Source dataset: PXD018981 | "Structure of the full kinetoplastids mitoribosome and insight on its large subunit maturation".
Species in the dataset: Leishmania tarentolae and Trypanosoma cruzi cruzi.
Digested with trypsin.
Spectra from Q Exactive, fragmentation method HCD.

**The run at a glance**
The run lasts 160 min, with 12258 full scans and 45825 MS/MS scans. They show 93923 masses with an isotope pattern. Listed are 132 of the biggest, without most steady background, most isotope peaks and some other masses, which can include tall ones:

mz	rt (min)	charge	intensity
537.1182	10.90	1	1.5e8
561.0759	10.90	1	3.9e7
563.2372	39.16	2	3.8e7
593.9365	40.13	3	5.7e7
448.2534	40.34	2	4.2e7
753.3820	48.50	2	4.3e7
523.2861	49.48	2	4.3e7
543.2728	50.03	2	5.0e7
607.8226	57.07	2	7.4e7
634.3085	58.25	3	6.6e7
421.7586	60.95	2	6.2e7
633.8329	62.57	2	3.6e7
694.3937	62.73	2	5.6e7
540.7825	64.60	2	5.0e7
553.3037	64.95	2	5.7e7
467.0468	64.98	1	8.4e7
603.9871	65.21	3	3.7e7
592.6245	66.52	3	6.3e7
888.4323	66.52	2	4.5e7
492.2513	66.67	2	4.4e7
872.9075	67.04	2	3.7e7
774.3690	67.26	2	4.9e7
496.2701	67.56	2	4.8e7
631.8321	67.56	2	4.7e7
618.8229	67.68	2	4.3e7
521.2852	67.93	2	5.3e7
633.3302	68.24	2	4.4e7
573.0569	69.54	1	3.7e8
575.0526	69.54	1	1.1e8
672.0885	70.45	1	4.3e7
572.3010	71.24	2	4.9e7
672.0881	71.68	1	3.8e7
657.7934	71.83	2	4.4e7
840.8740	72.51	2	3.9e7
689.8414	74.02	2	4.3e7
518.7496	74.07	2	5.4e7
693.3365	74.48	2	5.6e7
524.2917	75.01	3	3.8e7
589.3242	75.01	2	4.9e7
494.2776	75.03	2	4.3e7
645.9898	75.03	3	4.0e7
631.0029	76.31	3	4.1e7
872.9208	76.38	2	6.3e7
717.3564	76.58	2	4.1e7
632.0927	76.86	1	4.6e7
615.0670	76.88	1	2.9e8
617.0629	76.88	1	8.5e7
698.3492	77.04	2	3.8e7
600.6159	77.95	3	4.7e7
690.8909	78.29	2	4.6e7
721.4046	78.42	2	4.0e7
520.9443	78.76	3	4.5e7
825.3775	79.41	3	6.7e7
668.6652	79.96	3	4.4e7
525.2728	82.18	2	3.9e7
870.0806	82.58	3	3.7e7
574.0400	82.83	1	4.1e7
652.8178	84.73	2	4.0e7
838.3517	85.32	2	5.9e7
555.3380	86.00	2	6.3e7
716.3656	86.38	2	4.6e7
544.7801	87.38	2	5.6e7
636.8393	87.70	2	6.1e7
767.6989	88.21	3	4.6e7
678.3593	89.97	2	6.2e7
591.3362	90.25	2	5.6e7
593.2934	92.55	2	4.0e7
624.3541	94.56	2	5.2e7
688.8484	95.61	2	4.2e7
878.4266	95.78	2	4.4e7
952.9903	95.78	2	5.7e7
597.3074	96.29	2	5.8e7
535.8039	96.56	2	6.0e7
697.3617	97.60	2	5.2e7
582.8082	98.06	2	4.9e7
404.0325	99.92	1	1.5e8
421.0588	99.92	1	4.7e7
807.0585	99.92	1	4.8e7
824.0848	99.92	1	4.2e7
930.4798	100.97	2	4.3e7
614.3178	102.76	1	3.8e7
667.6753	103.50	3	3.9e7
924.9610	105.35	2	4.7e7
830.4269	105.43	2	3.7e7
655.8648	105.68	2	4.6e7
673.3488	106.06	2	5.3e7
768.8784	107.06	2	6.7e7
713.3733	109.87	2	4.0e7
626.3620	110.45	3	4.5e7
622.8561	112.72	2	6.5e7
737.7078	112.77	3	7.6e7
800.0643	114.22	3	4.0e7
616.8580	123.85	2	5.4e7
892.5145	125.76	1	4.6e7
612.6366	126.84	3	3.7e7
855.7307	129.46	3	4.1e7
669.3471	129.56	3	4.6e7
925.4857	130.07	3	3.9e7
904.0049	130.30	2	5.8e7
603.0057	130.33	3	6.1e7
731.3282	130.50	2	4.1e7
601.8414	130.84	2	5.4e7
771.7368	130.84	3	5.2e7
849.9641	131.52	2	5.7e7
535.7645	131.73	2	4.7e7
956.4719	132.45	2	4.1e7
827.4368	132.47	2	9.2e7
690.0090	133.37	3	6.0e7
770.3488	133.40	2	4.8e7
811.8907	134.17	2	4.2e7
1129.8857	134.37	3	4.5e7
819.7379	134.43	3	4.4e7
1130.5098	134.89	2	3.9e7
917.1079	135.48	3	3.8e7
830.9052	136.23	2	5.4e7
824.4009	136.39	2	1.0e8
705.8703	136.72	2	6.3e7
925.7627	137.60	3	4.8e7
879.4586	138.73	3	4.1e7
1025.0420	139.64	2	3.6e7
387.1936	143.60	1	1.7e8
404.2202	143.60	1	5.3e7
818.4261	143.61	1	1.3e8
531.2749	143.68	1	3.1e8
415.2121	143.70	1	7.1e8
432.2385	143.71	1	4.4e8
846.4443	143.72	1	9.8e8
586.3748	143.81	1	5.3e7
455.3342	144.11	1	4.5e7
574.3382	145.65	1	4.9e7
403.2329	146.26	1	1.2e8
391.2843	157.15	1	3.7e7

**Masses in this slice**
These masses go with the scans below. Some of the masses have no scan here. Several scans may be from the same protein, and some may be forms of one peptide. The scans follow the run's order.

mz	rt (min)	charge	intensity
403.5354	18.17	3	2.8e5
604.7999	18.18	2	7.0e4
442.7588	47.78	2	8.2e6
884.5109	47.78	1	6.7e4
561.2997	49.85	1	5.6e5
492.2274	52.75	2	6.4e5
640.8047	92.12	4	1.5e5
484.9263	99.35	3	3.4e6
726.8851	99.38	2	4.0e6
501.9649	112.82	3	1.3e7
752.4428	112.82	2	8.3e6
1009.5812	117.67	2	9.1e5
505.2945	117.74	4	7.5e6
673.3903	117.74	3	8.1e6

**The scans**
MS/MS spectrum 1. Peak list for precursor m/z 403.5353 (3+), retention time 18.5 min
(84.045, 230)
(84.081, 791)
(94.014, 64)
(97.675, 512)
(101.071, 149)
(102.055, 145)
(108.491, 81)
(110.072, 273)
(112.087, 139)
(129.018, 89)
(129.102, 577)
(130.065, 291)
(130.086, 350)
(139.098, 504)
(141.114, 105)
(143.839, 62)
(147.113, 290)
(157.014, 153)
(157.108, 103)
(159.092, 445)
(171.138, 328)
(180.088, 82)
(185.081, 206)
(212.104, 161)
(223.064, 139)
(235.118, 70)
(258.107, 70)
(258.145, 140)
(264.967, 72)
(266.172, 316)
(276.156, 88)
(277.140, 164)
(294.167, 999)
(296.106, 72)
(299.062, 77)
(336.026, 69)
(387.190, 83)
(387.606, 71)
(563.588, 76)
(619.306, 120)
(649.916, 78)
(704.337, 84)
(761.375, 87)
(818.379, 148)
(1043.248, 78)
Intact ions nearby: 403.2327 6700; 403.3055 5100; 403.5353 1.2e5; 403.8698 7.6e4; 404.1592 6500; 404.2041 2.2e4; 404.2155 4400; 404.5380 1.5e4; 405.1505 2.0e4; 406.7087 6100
Peptide call: RHPNNWQEK (prob. 0.99)
Ion assignments: 84.045 = imm(E-H2O), 84.081 = imm(K-NH3), 101.071 = imm(Q), 102.055 = imm(E), 110.072 = imm(H), 112.087 = imm(R-NH3), 129.102 = y1-H2O, 130.086 = y1-NH3, 147.113 = y1, 159.092 = imm(W), 258.145 = y2-H2O, 266.172 = a2, 276.156 = y2, 277.140 = b2-NH3, 294.167 = b2, 387.190 = y3-NH3, 619.306 = b5, 704.337 = y5, 818.379 = y6

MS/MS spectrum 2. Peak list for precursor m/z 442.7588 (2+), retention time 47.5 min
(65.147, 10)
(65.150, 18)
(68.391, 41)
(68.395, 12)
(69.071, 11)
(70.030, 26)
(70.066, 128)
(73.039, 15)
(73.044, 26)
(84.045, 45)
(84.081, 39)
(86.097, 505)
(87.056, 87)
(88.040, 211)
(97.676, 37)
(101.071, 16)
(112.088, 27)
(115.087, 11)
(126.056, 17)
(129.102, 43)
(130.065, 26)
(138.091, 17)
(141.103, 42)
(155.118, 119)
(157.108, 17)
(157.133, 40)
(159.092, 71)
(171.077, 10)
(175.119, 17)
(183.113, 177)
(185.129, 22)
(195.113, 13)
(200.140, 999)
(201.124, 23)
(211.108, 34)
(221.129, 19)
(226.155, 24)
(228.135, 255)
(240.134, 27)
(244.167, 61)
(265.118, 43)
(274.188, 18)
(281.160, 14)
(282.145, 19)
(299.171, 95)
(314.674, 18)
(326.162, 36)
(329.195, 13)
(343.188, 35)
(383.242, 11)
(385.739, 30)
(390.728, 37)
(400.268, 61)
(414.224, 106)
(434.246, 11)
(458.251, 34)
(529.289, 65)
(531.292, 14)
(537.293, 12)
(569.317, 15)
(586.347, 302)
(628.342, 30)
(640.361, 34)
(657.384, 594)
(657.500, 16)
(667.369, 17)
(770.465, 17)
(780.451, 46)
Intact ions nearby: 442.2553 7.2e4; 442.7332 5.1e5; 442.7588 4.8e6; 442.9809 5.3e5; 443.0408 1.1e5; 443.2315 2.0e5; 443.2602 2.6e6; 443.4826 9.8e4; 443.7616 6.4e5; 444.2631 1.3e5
Peptide call: NLAWRPK (prob. 0.99)
Ion assignments: 70.066 = imm(P), 84.081 = imm(K-NH3), 86.097 = imm(L/I), 87.056 = a1, 112.088 = imm(R-NH3), 129.102 = y1-H2O, 157.133 = int(LA-CO), 159.092 = imm(W), 185.129 = int(LA), 200.140 = a2, 211.108 = b2-NH3, 226.155 = y2-H2O, 228.135 = b2, 244.167 = y2, 281.160 = b3-H2O, 282.145 = b3-NH3, 299.171 = b3, 329.195 = y5 2+, 343.188 = int(WR), 383.242 = y3-NH3, 385.739 = y6 2+, 400.268 = y3, 414.224 = int(AWR), 434.246 = precursor-NH3 2+, 569.317 = y4-NH3, 586.347 = y4, 640.361 = y5-NH3, 657.384 = y5, 770.465 = y6

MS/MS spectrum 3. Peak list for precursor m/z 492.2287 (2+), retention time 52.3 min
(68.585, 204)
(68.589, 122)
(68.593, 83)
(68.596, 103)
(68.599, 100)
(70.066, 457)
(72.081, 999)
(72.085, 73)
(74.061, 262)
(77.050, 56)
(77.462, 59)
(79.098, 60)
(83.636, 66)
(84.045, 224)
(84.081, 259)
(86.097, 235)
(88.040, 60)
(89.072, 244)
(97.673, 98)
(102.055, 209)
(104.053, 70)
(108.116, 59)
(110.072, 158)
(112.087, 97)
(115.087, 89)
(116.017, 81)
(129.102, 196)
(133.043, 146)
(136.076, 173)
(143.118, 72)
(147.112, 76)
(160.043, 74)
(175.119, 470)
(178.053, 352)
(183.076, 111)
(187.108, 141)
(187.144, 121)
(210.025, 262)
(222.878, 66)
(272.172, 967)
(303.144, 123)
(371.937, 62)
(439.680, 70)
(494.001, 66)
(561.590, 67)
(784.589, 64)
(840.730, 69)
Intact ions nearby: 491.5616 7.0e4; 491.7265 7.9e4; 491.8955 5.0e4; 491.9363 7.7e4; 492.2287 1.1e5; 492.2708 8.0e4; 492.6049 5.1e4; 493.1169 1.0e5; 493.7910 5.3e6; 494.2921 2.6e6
Peptide call: unknown

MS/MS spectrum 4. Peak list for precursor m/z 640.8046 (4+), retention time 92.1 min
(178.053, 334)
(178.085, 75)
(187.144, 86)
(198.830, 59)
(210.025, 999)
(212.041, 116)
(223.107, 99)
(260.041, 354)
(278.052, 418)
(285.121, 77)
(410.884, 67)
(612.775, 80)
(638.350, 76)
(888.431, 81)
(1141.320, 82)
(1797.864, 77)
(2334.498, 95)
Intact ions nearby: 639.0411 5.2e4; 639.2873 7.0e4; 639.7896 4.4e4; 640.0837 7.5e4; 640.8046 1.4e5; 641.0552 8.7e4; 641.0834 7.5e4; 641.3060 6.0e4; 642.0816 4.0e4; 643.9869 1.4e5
Peptide call: no reliable match

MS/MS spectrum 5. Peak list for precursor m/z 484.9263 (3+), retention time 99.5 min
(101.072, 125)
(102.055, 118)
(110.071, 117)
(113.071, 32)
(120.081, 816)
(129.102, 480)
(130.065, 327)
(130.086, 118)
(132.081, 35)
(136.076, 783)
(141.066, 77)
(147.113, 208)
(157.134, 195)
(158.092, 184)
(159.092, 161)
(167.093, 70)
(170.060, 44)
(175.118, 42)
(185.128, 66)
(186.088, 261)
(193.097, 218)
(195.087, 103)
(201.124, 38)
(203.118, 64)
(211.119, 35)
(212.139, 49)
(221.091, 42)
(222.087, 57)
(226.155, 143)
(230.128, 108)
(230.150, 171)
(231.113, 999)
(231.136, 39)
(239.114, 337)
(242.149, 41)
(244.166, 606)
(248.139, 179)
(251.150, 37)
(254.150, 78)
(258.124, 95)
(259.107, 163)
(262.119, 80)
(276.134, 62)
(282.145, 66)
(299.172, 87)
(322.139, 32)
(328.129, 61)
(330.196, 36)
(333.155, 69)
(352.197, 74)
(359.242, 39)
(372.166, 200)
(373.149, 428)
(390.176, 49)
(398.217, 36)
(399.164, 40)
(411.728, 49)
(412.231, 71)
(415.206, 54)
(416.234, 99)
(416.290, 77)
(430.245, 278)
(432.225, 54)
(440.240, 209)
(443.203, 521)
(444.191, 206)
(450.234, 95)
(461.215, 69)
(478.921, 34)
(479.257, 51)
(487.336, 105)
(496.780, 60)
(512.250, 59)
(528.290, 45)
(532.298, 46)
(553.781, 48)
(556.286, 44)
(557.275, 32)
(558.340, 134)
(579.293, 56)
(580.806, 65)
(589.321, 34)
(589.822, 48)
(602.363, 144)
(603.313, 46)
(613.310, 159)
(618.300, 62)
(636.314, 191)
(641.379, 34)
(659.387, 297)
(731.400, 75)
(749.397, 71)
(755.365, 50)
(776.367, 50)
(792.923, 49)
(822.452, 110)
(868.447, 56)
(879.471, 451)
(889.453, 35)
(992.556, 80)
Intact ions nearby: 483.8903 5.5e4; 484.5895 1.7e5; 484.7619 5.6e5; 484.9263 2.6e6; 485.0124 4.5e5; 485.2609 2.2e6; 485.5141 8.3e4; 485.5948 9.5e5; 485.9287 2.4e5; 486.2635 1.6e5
Peptide call: QFNALGYTKWPK (prob. 0.99)
Ion assignments: 101.072 = a1, 120.081 = imm(F), 129.102 = y1-H2O, 130.086 = y1-NH3, 136.076 = imm(Y), 147.113 = y1, 157.134 = int(AL-CO), 158.092 = int(NA-CO), 159.092 = imm(W), 185.128 = int(AL), 186.088 = int(NA), 193.097 = int(GY-CO), 212.139 = int(TK-H2O), 221.091 = int(GY), 226.155 = y2-H2O, 230.150 = int(TK), 242.149 = int(ALG), 244.166 = y2, 248.139 = a2, 258.124 = b2-H2O, 259.107 = b2-NH3, 262.119 = int(FN), 276.134 = b2, 299.172 = int(NAL), 322.139 = int(GYT), 330.196 = y5 2+, 333.155 = int(FNA), 372.166 = b3-H2O, 373.149 = b3-NH3, 390.176 = b3, 411.728 = y6 2+, 412.231 = y3-H2O, 430.245 = y3, 440.240 = y7 2+, 443.203 = b4-H2O, 444.191 = b4-NH3, 450.234 = int(GYTK), 461.215 = b4, 478.921 = precursor-H2O 3+, 479.257 = precursor-H2O 3+ iso1, 496.780 = y8 2+, 532.298 = y9 2+, 556.286 = b5-H2O, 557.275 = b5-NH3, 558.340 = y4, 579.293 = int(YTKW), 580.806 = y10-NH3 2+, 589.321 = y10 2+, 589.822 = y10 2+ iso1, 613.310 = b6-H2O, 641.379 = y5-H2O, 659.387 = y5, 776.367 = b7-H2O, 822.452 = y6, 879.471 = y7, 992.556 = y8

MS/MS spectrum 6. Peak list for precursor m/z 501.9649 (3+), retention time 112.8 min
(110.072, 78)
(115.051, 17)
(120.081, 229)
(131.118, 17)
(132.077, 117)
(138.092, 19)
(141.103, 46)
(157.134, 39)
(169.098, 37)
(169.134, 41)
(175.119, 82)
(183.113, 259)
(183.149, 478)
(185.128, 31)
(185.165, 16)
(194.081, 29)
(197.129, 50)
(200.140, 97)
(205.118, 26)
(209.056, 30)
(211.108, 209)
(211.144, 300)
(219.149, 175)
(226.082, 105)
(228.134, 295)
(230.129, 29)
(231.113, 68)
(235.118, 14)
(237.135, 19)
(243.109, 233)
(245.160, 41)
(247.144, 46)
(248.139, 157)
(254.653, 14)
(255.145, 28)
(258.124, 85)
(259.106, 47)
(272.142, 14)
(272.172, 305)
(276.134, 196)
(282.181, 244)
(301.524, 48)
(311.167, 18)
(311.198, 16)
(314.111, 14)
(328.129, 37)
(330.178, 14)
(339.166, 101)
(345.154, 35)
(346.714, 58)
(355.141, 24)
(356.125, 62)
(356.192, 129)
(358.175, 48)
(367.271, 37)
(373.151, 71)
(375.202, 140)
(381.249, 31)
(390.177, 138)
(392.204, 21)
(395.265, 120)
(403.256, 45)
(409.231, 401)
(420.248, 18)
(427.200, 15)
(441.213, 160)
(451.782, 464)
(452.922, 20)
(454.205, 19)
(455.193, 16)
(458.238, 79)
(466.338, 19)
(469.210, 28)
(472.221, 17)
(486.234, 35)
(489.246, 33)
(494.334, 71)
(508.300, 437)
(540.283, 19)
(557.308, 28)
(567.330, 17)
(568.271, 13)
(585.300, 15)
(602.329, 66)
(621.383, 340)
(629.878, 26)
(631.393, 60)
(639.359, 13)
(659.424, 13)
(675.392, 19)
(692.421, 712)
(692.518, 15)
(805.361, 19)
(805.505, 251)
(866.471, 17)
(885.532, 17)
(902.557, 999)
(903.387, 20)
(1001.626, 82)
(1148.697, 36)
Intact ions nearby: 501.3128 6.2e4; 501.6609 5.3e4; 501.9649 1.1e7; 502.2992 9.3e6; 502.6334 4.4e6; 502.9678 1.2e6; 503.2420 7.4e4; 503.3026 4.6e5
Peptide call: LNQFVPLALVHPR (prob. 0.99)
Ion assignments: 110.072 = imm(H), 120.081 = imm(F), 157.134 = int(LA-CO), 169.134 = int(VP-CO), 175.119 = y1, 183.149 = int(PL-CO), 185.128 = int(LA), 197.129 = int(VP), 200.140 = a2, 205.118 = y3 2+, 211.108 = b2-NH3, 211.144 = int(PL), 219.149 = int(FV-CO), 228.134 = b2, 235.118 = int(HP), 237.135 = int(VH), 243.109 = int(NQ), 247.144 = int(FV), 248.139 = int(QF-CO), 254.653 = y4 2+, 255.145 = y2-NH3, 272.172 = y2, 276.134 = int(QF), 282.181 = int(PLA), 311.198 = y5 2+, 339.166 = b3-NH3, 346.714 = y6 2+, 356.192 = b3, 375.202 = int(QFV), 381.249 = int(VPLA), 390.177 = int(NQF), 392.204 = y3-NH3, 395.265 = int(PLAL), 403.256 = y7 2+, 409.231 = y3, 451.782 = y8 2+, 486.234 = b4-NH3, 489.246 = int(NQFV), 494.334 = int(PLALV), 508.300 = y4, 585.300 = b5-NH3, 602.329 = b5, 621.383 = y5, 631.393 = int(PLALVH), 675.392 = y6-NH3, 692.421 = y6, 805.505 = y7, 866.471 = b8-NH3, 885.532 = y8-NH3, 902.557 = y8, 1001.626 = y9, 1148.697 = y10

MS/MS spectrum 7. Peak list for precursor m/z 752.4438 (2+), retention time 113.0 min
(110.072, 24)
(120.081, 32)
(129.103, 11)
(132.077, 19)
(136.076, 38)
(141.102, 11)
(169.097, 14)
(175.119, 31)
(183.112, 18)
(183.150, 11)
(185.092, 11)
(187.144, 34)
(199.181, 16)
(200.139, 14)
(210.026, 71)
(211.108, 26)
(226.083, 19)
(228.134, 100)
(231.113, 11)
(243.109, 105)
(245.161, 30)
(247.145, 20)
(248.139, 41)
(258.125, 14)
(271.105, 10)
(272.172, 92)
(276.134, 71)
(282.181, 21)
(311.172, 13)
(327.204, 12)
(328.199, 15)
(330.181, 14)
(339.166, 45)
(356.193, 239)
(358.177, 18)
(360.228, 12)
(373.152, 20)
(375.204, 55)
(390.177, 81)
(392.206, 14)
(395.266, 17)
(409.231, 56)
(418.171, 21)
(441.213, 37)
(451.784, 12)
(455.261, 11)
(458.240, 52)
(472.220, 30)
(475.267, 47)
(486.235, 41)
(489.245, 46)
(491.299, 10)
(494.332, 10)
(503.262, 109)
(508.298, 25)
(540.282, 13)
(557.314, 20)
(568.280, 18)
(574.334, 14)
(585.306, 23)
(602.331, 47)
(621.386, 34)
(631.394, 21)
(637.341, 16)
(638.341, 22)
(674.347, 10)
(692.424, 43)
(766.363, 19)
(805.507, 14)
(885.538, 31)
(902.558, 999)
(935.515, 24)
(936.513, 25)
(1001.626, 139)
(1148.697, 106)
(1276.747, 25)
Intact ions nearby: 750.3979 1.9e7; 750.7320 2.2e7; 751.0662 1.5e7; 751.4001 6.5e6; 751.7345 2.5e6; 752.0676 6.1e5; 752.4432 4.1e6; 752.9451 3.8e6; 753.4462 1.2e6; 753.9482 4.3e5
Same neutral mass as scan 6, in a different charge state and at about the same time. Recurring here: scan 6's y4, y5, y6, y7, y8, y8 2+, y9 and y10.
Peptide call: LNQFVPLALVHPR (prob. 0.99)
Ion assignments: 110.072 = imm(H), 120.081 = imm(F), 175.119 = y1, 200.139 = a2, 211.108 = b2-NH3, 228.134 = b2, 243.109 = int(NQ), 247.145 = int(FV), 248.139 = int(QF-CO), 272.172 = y2, 276.134 = int(QF), 282.181 = int(PLA), 328.199 = a3, 339.166 = b3-NH3, 356.193 = b3, 375.204 = int(QFV), 390.177 = int(NQF), 392.206 = y3-NH3, 395.266 = int(PLAL), 409.231 = y3, 451.784 = y8 2+, 475.267 = a4, 486.235 = b4-NH3, 489.245 = int(NQFV), 494.332 = int(PLALV), 503.262 = b4, 508.298 = y4, 574.334 = a5, 585.306 = b5-NH3, 602.331 = b5, 621.386 = y5, 631.394 = int(PLALVH), 692.424 = y6, 805.507 = y7, 885.538 = y8-NH3, 902.558 = y8, 1001.626 = y9, 1148.697 = y10, 1276.747 = y11

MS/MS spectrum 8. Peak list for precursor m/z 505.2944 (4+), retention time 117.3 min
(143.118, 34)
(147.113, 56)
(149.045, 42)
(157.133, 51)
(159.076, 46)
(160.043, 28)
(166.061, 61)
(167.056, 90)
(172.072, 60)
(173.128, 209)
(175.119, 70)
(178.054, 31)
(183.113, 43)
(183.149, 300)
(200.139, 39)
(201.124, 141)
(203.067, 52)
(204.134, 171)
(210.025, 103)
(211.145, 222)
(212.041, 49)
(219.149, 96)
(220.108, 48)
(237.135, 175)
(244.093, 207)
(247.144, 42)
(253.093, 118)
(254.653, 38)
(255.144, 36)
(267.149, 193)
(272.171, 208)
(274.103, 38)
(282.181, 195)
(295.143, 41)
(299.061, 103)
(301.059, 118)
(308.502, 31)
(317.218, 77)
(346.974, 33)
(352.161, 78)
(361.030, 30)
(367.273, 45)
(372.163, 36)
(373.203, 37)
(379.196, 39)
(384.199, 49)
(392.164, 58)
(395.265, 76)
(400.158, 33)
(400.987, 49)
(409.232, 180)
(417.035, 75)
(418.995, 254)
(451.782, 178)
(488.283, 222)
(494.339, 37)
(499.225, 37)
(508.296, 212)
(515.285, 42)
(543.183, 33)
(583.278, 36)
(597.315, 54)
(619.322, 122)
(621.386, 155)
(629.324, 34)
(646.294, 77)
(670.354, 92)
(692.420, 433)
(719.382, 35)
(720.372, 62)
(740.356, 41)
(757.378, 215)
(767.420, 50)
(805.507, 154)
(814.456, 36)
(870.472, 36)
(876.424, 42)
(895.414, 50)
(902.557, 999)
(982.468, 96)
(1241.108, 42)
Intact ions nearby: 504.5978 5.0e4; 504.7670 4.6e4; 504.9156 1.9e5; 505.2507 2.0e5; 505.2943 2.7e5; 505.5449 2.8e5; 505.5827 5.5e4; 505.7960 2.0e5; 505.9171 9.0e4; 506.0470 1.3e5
Compared with scan 7, this peptide measures about 514.28 Da heavier. Recurring here: that scan's y2, y3, y4, y5, y6, y7, y8 and y8 2+. Shifted by that mass: scan 7's b3 to 870.472 (b8 here).
Peptide call: ISDAKLNQFVPLALVHPR (prob. 0.99)
Ion assignments: 173.128 = a2, 175.119 = y1, 183.113 = b2-H2O, 201.124 = b2, 254.653 = y4 2+, 255.144 = y2-NH3, 272.171 = y2, 274.103 = int(SDA), 282.181 = int(PLA), 395.265 = int(PLAL), 409.232 = y3, 451.782 = y8 2+, 508.296 = y4, 515.285 = b5, 621.386 = y5, 692.420 = y6, 805.507 = y7, 870.472 = b8, 902.557 = y8
Apparently also in the isolation window: FFVHDFTMGNLGK (3+, m/z 504.92): 147.113 = y1, 204.134 = y2, 295.143 = b2, 317.218 = y3, 488.283 = y5, 619.322 = y6, 720.372 = y7, 982.468 = y9

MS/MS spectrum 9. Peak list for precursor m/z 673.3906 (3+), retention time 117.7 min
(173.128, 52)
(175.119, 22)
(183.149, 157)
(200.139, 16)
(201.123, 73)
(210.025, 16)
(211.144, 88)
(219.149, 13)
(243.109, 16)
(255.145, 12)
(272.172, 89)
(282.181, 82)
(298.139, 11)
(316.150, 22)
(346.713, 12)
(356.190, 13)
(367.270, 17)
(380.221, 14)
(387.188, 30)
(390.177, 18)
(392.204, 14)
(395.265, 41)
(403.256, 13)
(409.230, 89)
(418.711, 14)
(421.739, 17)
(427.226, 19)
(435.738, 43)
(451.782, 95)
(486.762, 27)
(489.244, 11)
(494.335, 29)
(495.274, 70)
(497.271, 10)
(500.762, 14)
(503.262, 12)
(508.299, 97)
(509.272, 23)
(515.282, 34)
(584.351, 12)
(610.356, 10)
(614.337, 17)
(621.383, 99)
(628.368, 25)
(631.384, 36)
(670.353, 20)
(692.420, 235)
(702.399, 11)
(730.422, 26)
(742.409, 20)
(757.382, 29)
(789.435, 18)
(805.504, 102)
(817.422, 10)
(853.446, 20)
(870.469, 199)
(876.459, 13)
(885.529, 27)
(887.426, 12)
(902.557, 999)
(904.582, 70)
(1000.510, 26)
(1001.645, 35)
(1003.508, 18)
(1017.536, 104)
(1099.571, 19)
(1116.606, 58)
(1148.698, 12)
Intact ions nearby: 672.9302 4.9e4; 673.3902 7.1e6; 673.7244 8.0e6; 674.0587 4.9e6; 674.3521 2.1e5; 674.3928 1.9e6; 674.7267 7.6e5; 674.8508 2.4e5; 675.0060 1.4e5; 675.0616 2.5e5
Same neutral mass as scan 8, in a different charge state and at about the same time. Shared peaks include scan 8's y2, y3, y4, y5, y6, y7, y8 and y8 2+.
Peptide call: ISDAKLNQFVPLALVHPR (prob. 0.99)
Ion assignments: 173.128 = a2, 175.119 = y1, 183.149 = int(PL-CO), 200.139 = int(AK), 201.123 = b2, 211.144 = int(PL), 243.109 = int(NQ), 255.145 = y2-NH3, 272.172 = y2, 282.181 = int(PLA), 298.139 = b3-H2O, 316.150 = b3, 346.713 = y6 2+, 356.190 = int(LNQ), 387.188 = b4, 390.177 = int(NQF), 392.204 = y3-NH3, 395.265 = int(PLAL), 403.256 = y7 2+, 409.230 = y3, 427.226 = b8-NH3 2+, 435.738 = b8 2+, 451.782 = y8 2+, 489.244 = int(NQFV), 494.335 = int(PLALV), 497.271 = b5-H2O, 500.762 = b9-NH3 2+, 503.262 = int(LNQF), 508.299 = y4, 509.272 = b9 2+, 515.282 = b5, 610.356 = b6-H2O, 621.383 = y5, 628.368 = b6, 692.420 = y6, 742.409 = b7, 805.504 = y7, 853.446 = b8-NH3, 870.469 = b8, 885.529 = y8-NH3, 902.557 = y8, 1000.510 = b9-NH3, 1017.536 = b9, 1099.571 = b10-NH3, 1116.606 = b10, 1148.698 = y10

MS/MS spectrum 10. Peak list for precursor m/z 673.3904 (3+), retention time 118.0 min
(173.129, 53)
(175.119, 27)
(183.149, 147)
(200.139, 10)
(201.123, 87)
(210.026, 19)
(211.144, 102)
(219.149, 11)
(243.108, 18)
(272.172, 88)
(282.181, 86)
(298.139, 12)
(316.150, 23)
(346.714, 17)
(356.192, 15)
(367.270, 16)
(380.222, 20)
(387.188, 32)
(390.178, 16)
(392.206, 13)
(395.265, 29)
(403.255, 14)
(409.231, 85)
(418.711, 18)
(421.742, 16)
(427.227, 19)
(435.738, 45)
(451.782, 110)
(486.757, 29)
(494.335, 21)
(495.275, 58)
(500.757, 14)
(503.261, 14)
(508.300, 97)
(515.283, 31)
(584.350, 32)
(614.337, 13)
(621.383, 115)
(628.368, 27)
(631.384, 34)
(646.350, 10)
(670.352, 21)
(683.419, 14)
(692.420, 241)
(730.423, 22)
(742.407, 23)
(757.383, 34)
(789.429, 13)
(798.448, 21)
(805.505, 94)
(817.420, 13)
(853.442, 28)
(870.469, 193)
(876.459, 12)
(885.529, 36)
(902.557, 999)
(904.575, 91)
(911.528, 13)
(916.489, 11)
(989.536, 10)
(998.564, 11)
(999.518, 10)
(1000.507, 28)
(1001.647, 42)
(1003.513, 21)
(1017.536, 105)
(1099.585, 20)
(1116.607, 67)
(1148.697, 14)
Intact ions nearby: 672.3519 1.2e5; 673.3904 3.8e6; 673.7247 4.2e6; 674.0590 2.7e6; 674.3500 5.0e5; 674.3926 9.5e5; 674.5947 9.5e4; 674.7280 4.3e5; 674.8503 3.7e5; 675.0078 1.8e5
The same precursor as scan 9 and at about the same time. The peaks in common include that scan's y5, y6, y6 2+, y7, y7 2+, y8, y8 2+ and y10.
Peptide call: ISDAKLNQFVPLALVHPR (prob. 0.99)
Ion assignments: 173.129 = a2, 175.119 = y1, 183.149 = int(PL-CO), 200.139 = int(AK), 201.123 = b2, 211.144 = int(PL), 243.108 = int(NQ), 272.172 = y2, 282.181 = int(PLA), 298.139 = b3-H2O, 316.150 = b3, 346.714 = y6 2+, 356.192 = int(LNQ), 387.188 = b4, 390.178 = int(NQF), 392.206 = y3-NH3, 395.265 = int(PLAL), 403.255 = y7 2+, 409.231 = y3, 427.227 = b8-NH3 2+, 435.738 = b8 2+, 451.782 = y8 2+, 494.335 = int(PLALV), 500.757 = b9-NH3 2+, 503.261 = int(LNQF), 508.300 = y4, 515.283 = b5, 621.383 = y5, 628.368 = b6, 692.420 = y6, 742.407 = b7, 805.505 = y7, 853.442 = b8-NH3, 870.469 = b8, 885.529 = y8-NH3, 902.557 = y8, 989.536 = a9, 999.518 = b9-H2O, 1000.507 = b9-NH3, 1017.536 = b9, 1099.585 = b10-NH3, 1116.607 = b10, 1148.697 = y10

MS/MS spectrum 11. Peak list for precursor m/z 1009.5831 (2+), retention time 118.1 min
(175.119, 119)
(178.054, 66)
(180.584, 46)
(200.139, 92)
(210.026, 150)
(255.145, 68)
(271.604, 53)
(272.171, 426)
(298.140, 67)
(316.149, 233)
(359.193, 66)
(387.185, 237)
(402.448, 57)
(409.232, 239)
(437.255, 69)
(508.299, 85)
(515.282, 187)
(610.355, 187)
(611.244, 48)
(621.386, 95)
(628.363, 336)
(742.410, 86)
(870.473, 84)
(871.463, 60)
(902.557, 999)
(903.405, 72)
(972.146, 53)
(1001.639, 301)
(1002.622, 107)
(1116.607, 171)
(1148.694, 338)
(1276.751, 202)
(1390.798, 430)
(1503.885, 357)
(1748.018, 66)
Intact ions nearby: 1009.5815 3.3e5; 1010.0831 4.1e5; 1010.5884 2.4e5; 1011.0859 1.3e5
The same neutral mass as scan 9, at another charge and at about the same time. The peaks in common include scan 9's b10, y1, y2, y3, y4, y5, y8 and y10.
Peptide call: ISDAKLNQFVPLALVHPR (prob. 0.99)
Ion assignments: 175.119 = y1, 200.139 = int(AK), 255.145 = y2-NH3, 272.171 = y2, 298.140 = b3-H2O, 316.149 = b3, 359.193 = a4, 387.185 = b4, 409.232 = y3, 508.299 = y4, 515.282 = b5, 610.355 = b6-H2O, 621.386 = y5, 628.363 = b6, 742.410 = b7, 870.473 = b8, 902.557 = y8, 1001.639 = y9, 1116.607 = b10, 1148.694 = y10, 1276.751 = y11, 1390.798 = y12, 1503.885 = y13

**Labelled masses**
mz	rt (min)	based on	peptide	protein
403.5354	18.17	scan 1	RHPNNWQEK	Mitochondrial RNA binding complex 1 subunit (A0A640KLW5)
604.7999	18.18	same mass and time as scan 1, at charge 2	RHPNNWQEK	Mitochondrial RNA binding complex 1 subunit (A0A640KLW5)
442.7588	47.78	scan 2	NLAWRPK	Mitochondrial RNA binding complex 1 subunit (A0A640KLW5)
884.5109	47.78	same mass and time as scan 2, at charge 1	NLAWRPK	Mitochondrial RNA binding complex 1 subunit (A0A640KLW5)
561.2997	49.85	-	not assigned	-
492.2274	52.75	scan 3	not assigned	-
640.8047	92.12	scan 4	not assigned	-
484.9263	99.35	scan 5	QFNALGYTKWPK	Mitochondrial RNA binding complex 1 subunit (A0A640KLW5)
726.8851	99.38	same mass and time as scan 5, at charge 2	QFNALGYTKWPK	Mitochondrial RNA binding complex 1 subunit (A0A640KLW5)
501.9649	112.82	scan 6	LNQFVPLALVHPR	Mitochondrial RNA binding complex 1 subunit (A0A640KLW5)
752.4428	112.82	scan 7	LNQFVPLALVHPR	Mitochondrial RNA binding complex 1 subunit (A0A640KLW5)
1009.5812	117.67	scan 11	ISDAKLNQFVPLALVHPR	Mitochondrial RNA binding complex 1 subunit (A0A640KLW5)
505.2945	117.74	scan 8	ISDAKLNQFVPLALVHPR	Mitochondrial RNA binding complex 1 subunit (A0A640KLW5)
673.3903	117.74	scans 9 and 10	ISDAKLNQFVPLALVHPR	Mitochondrial RNA binding complex 1 subunit (A0A640KLW5)

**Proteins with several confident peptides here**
- Scans 1, 2, 5, 6, 7, 8, 9, 10 and 11: 5 peptides of Mitochondrial RNA binding complex 1 subunit (LtaPh_2119400, A0A640KLW5). These scans cover residues 26-71 of its 340 residues.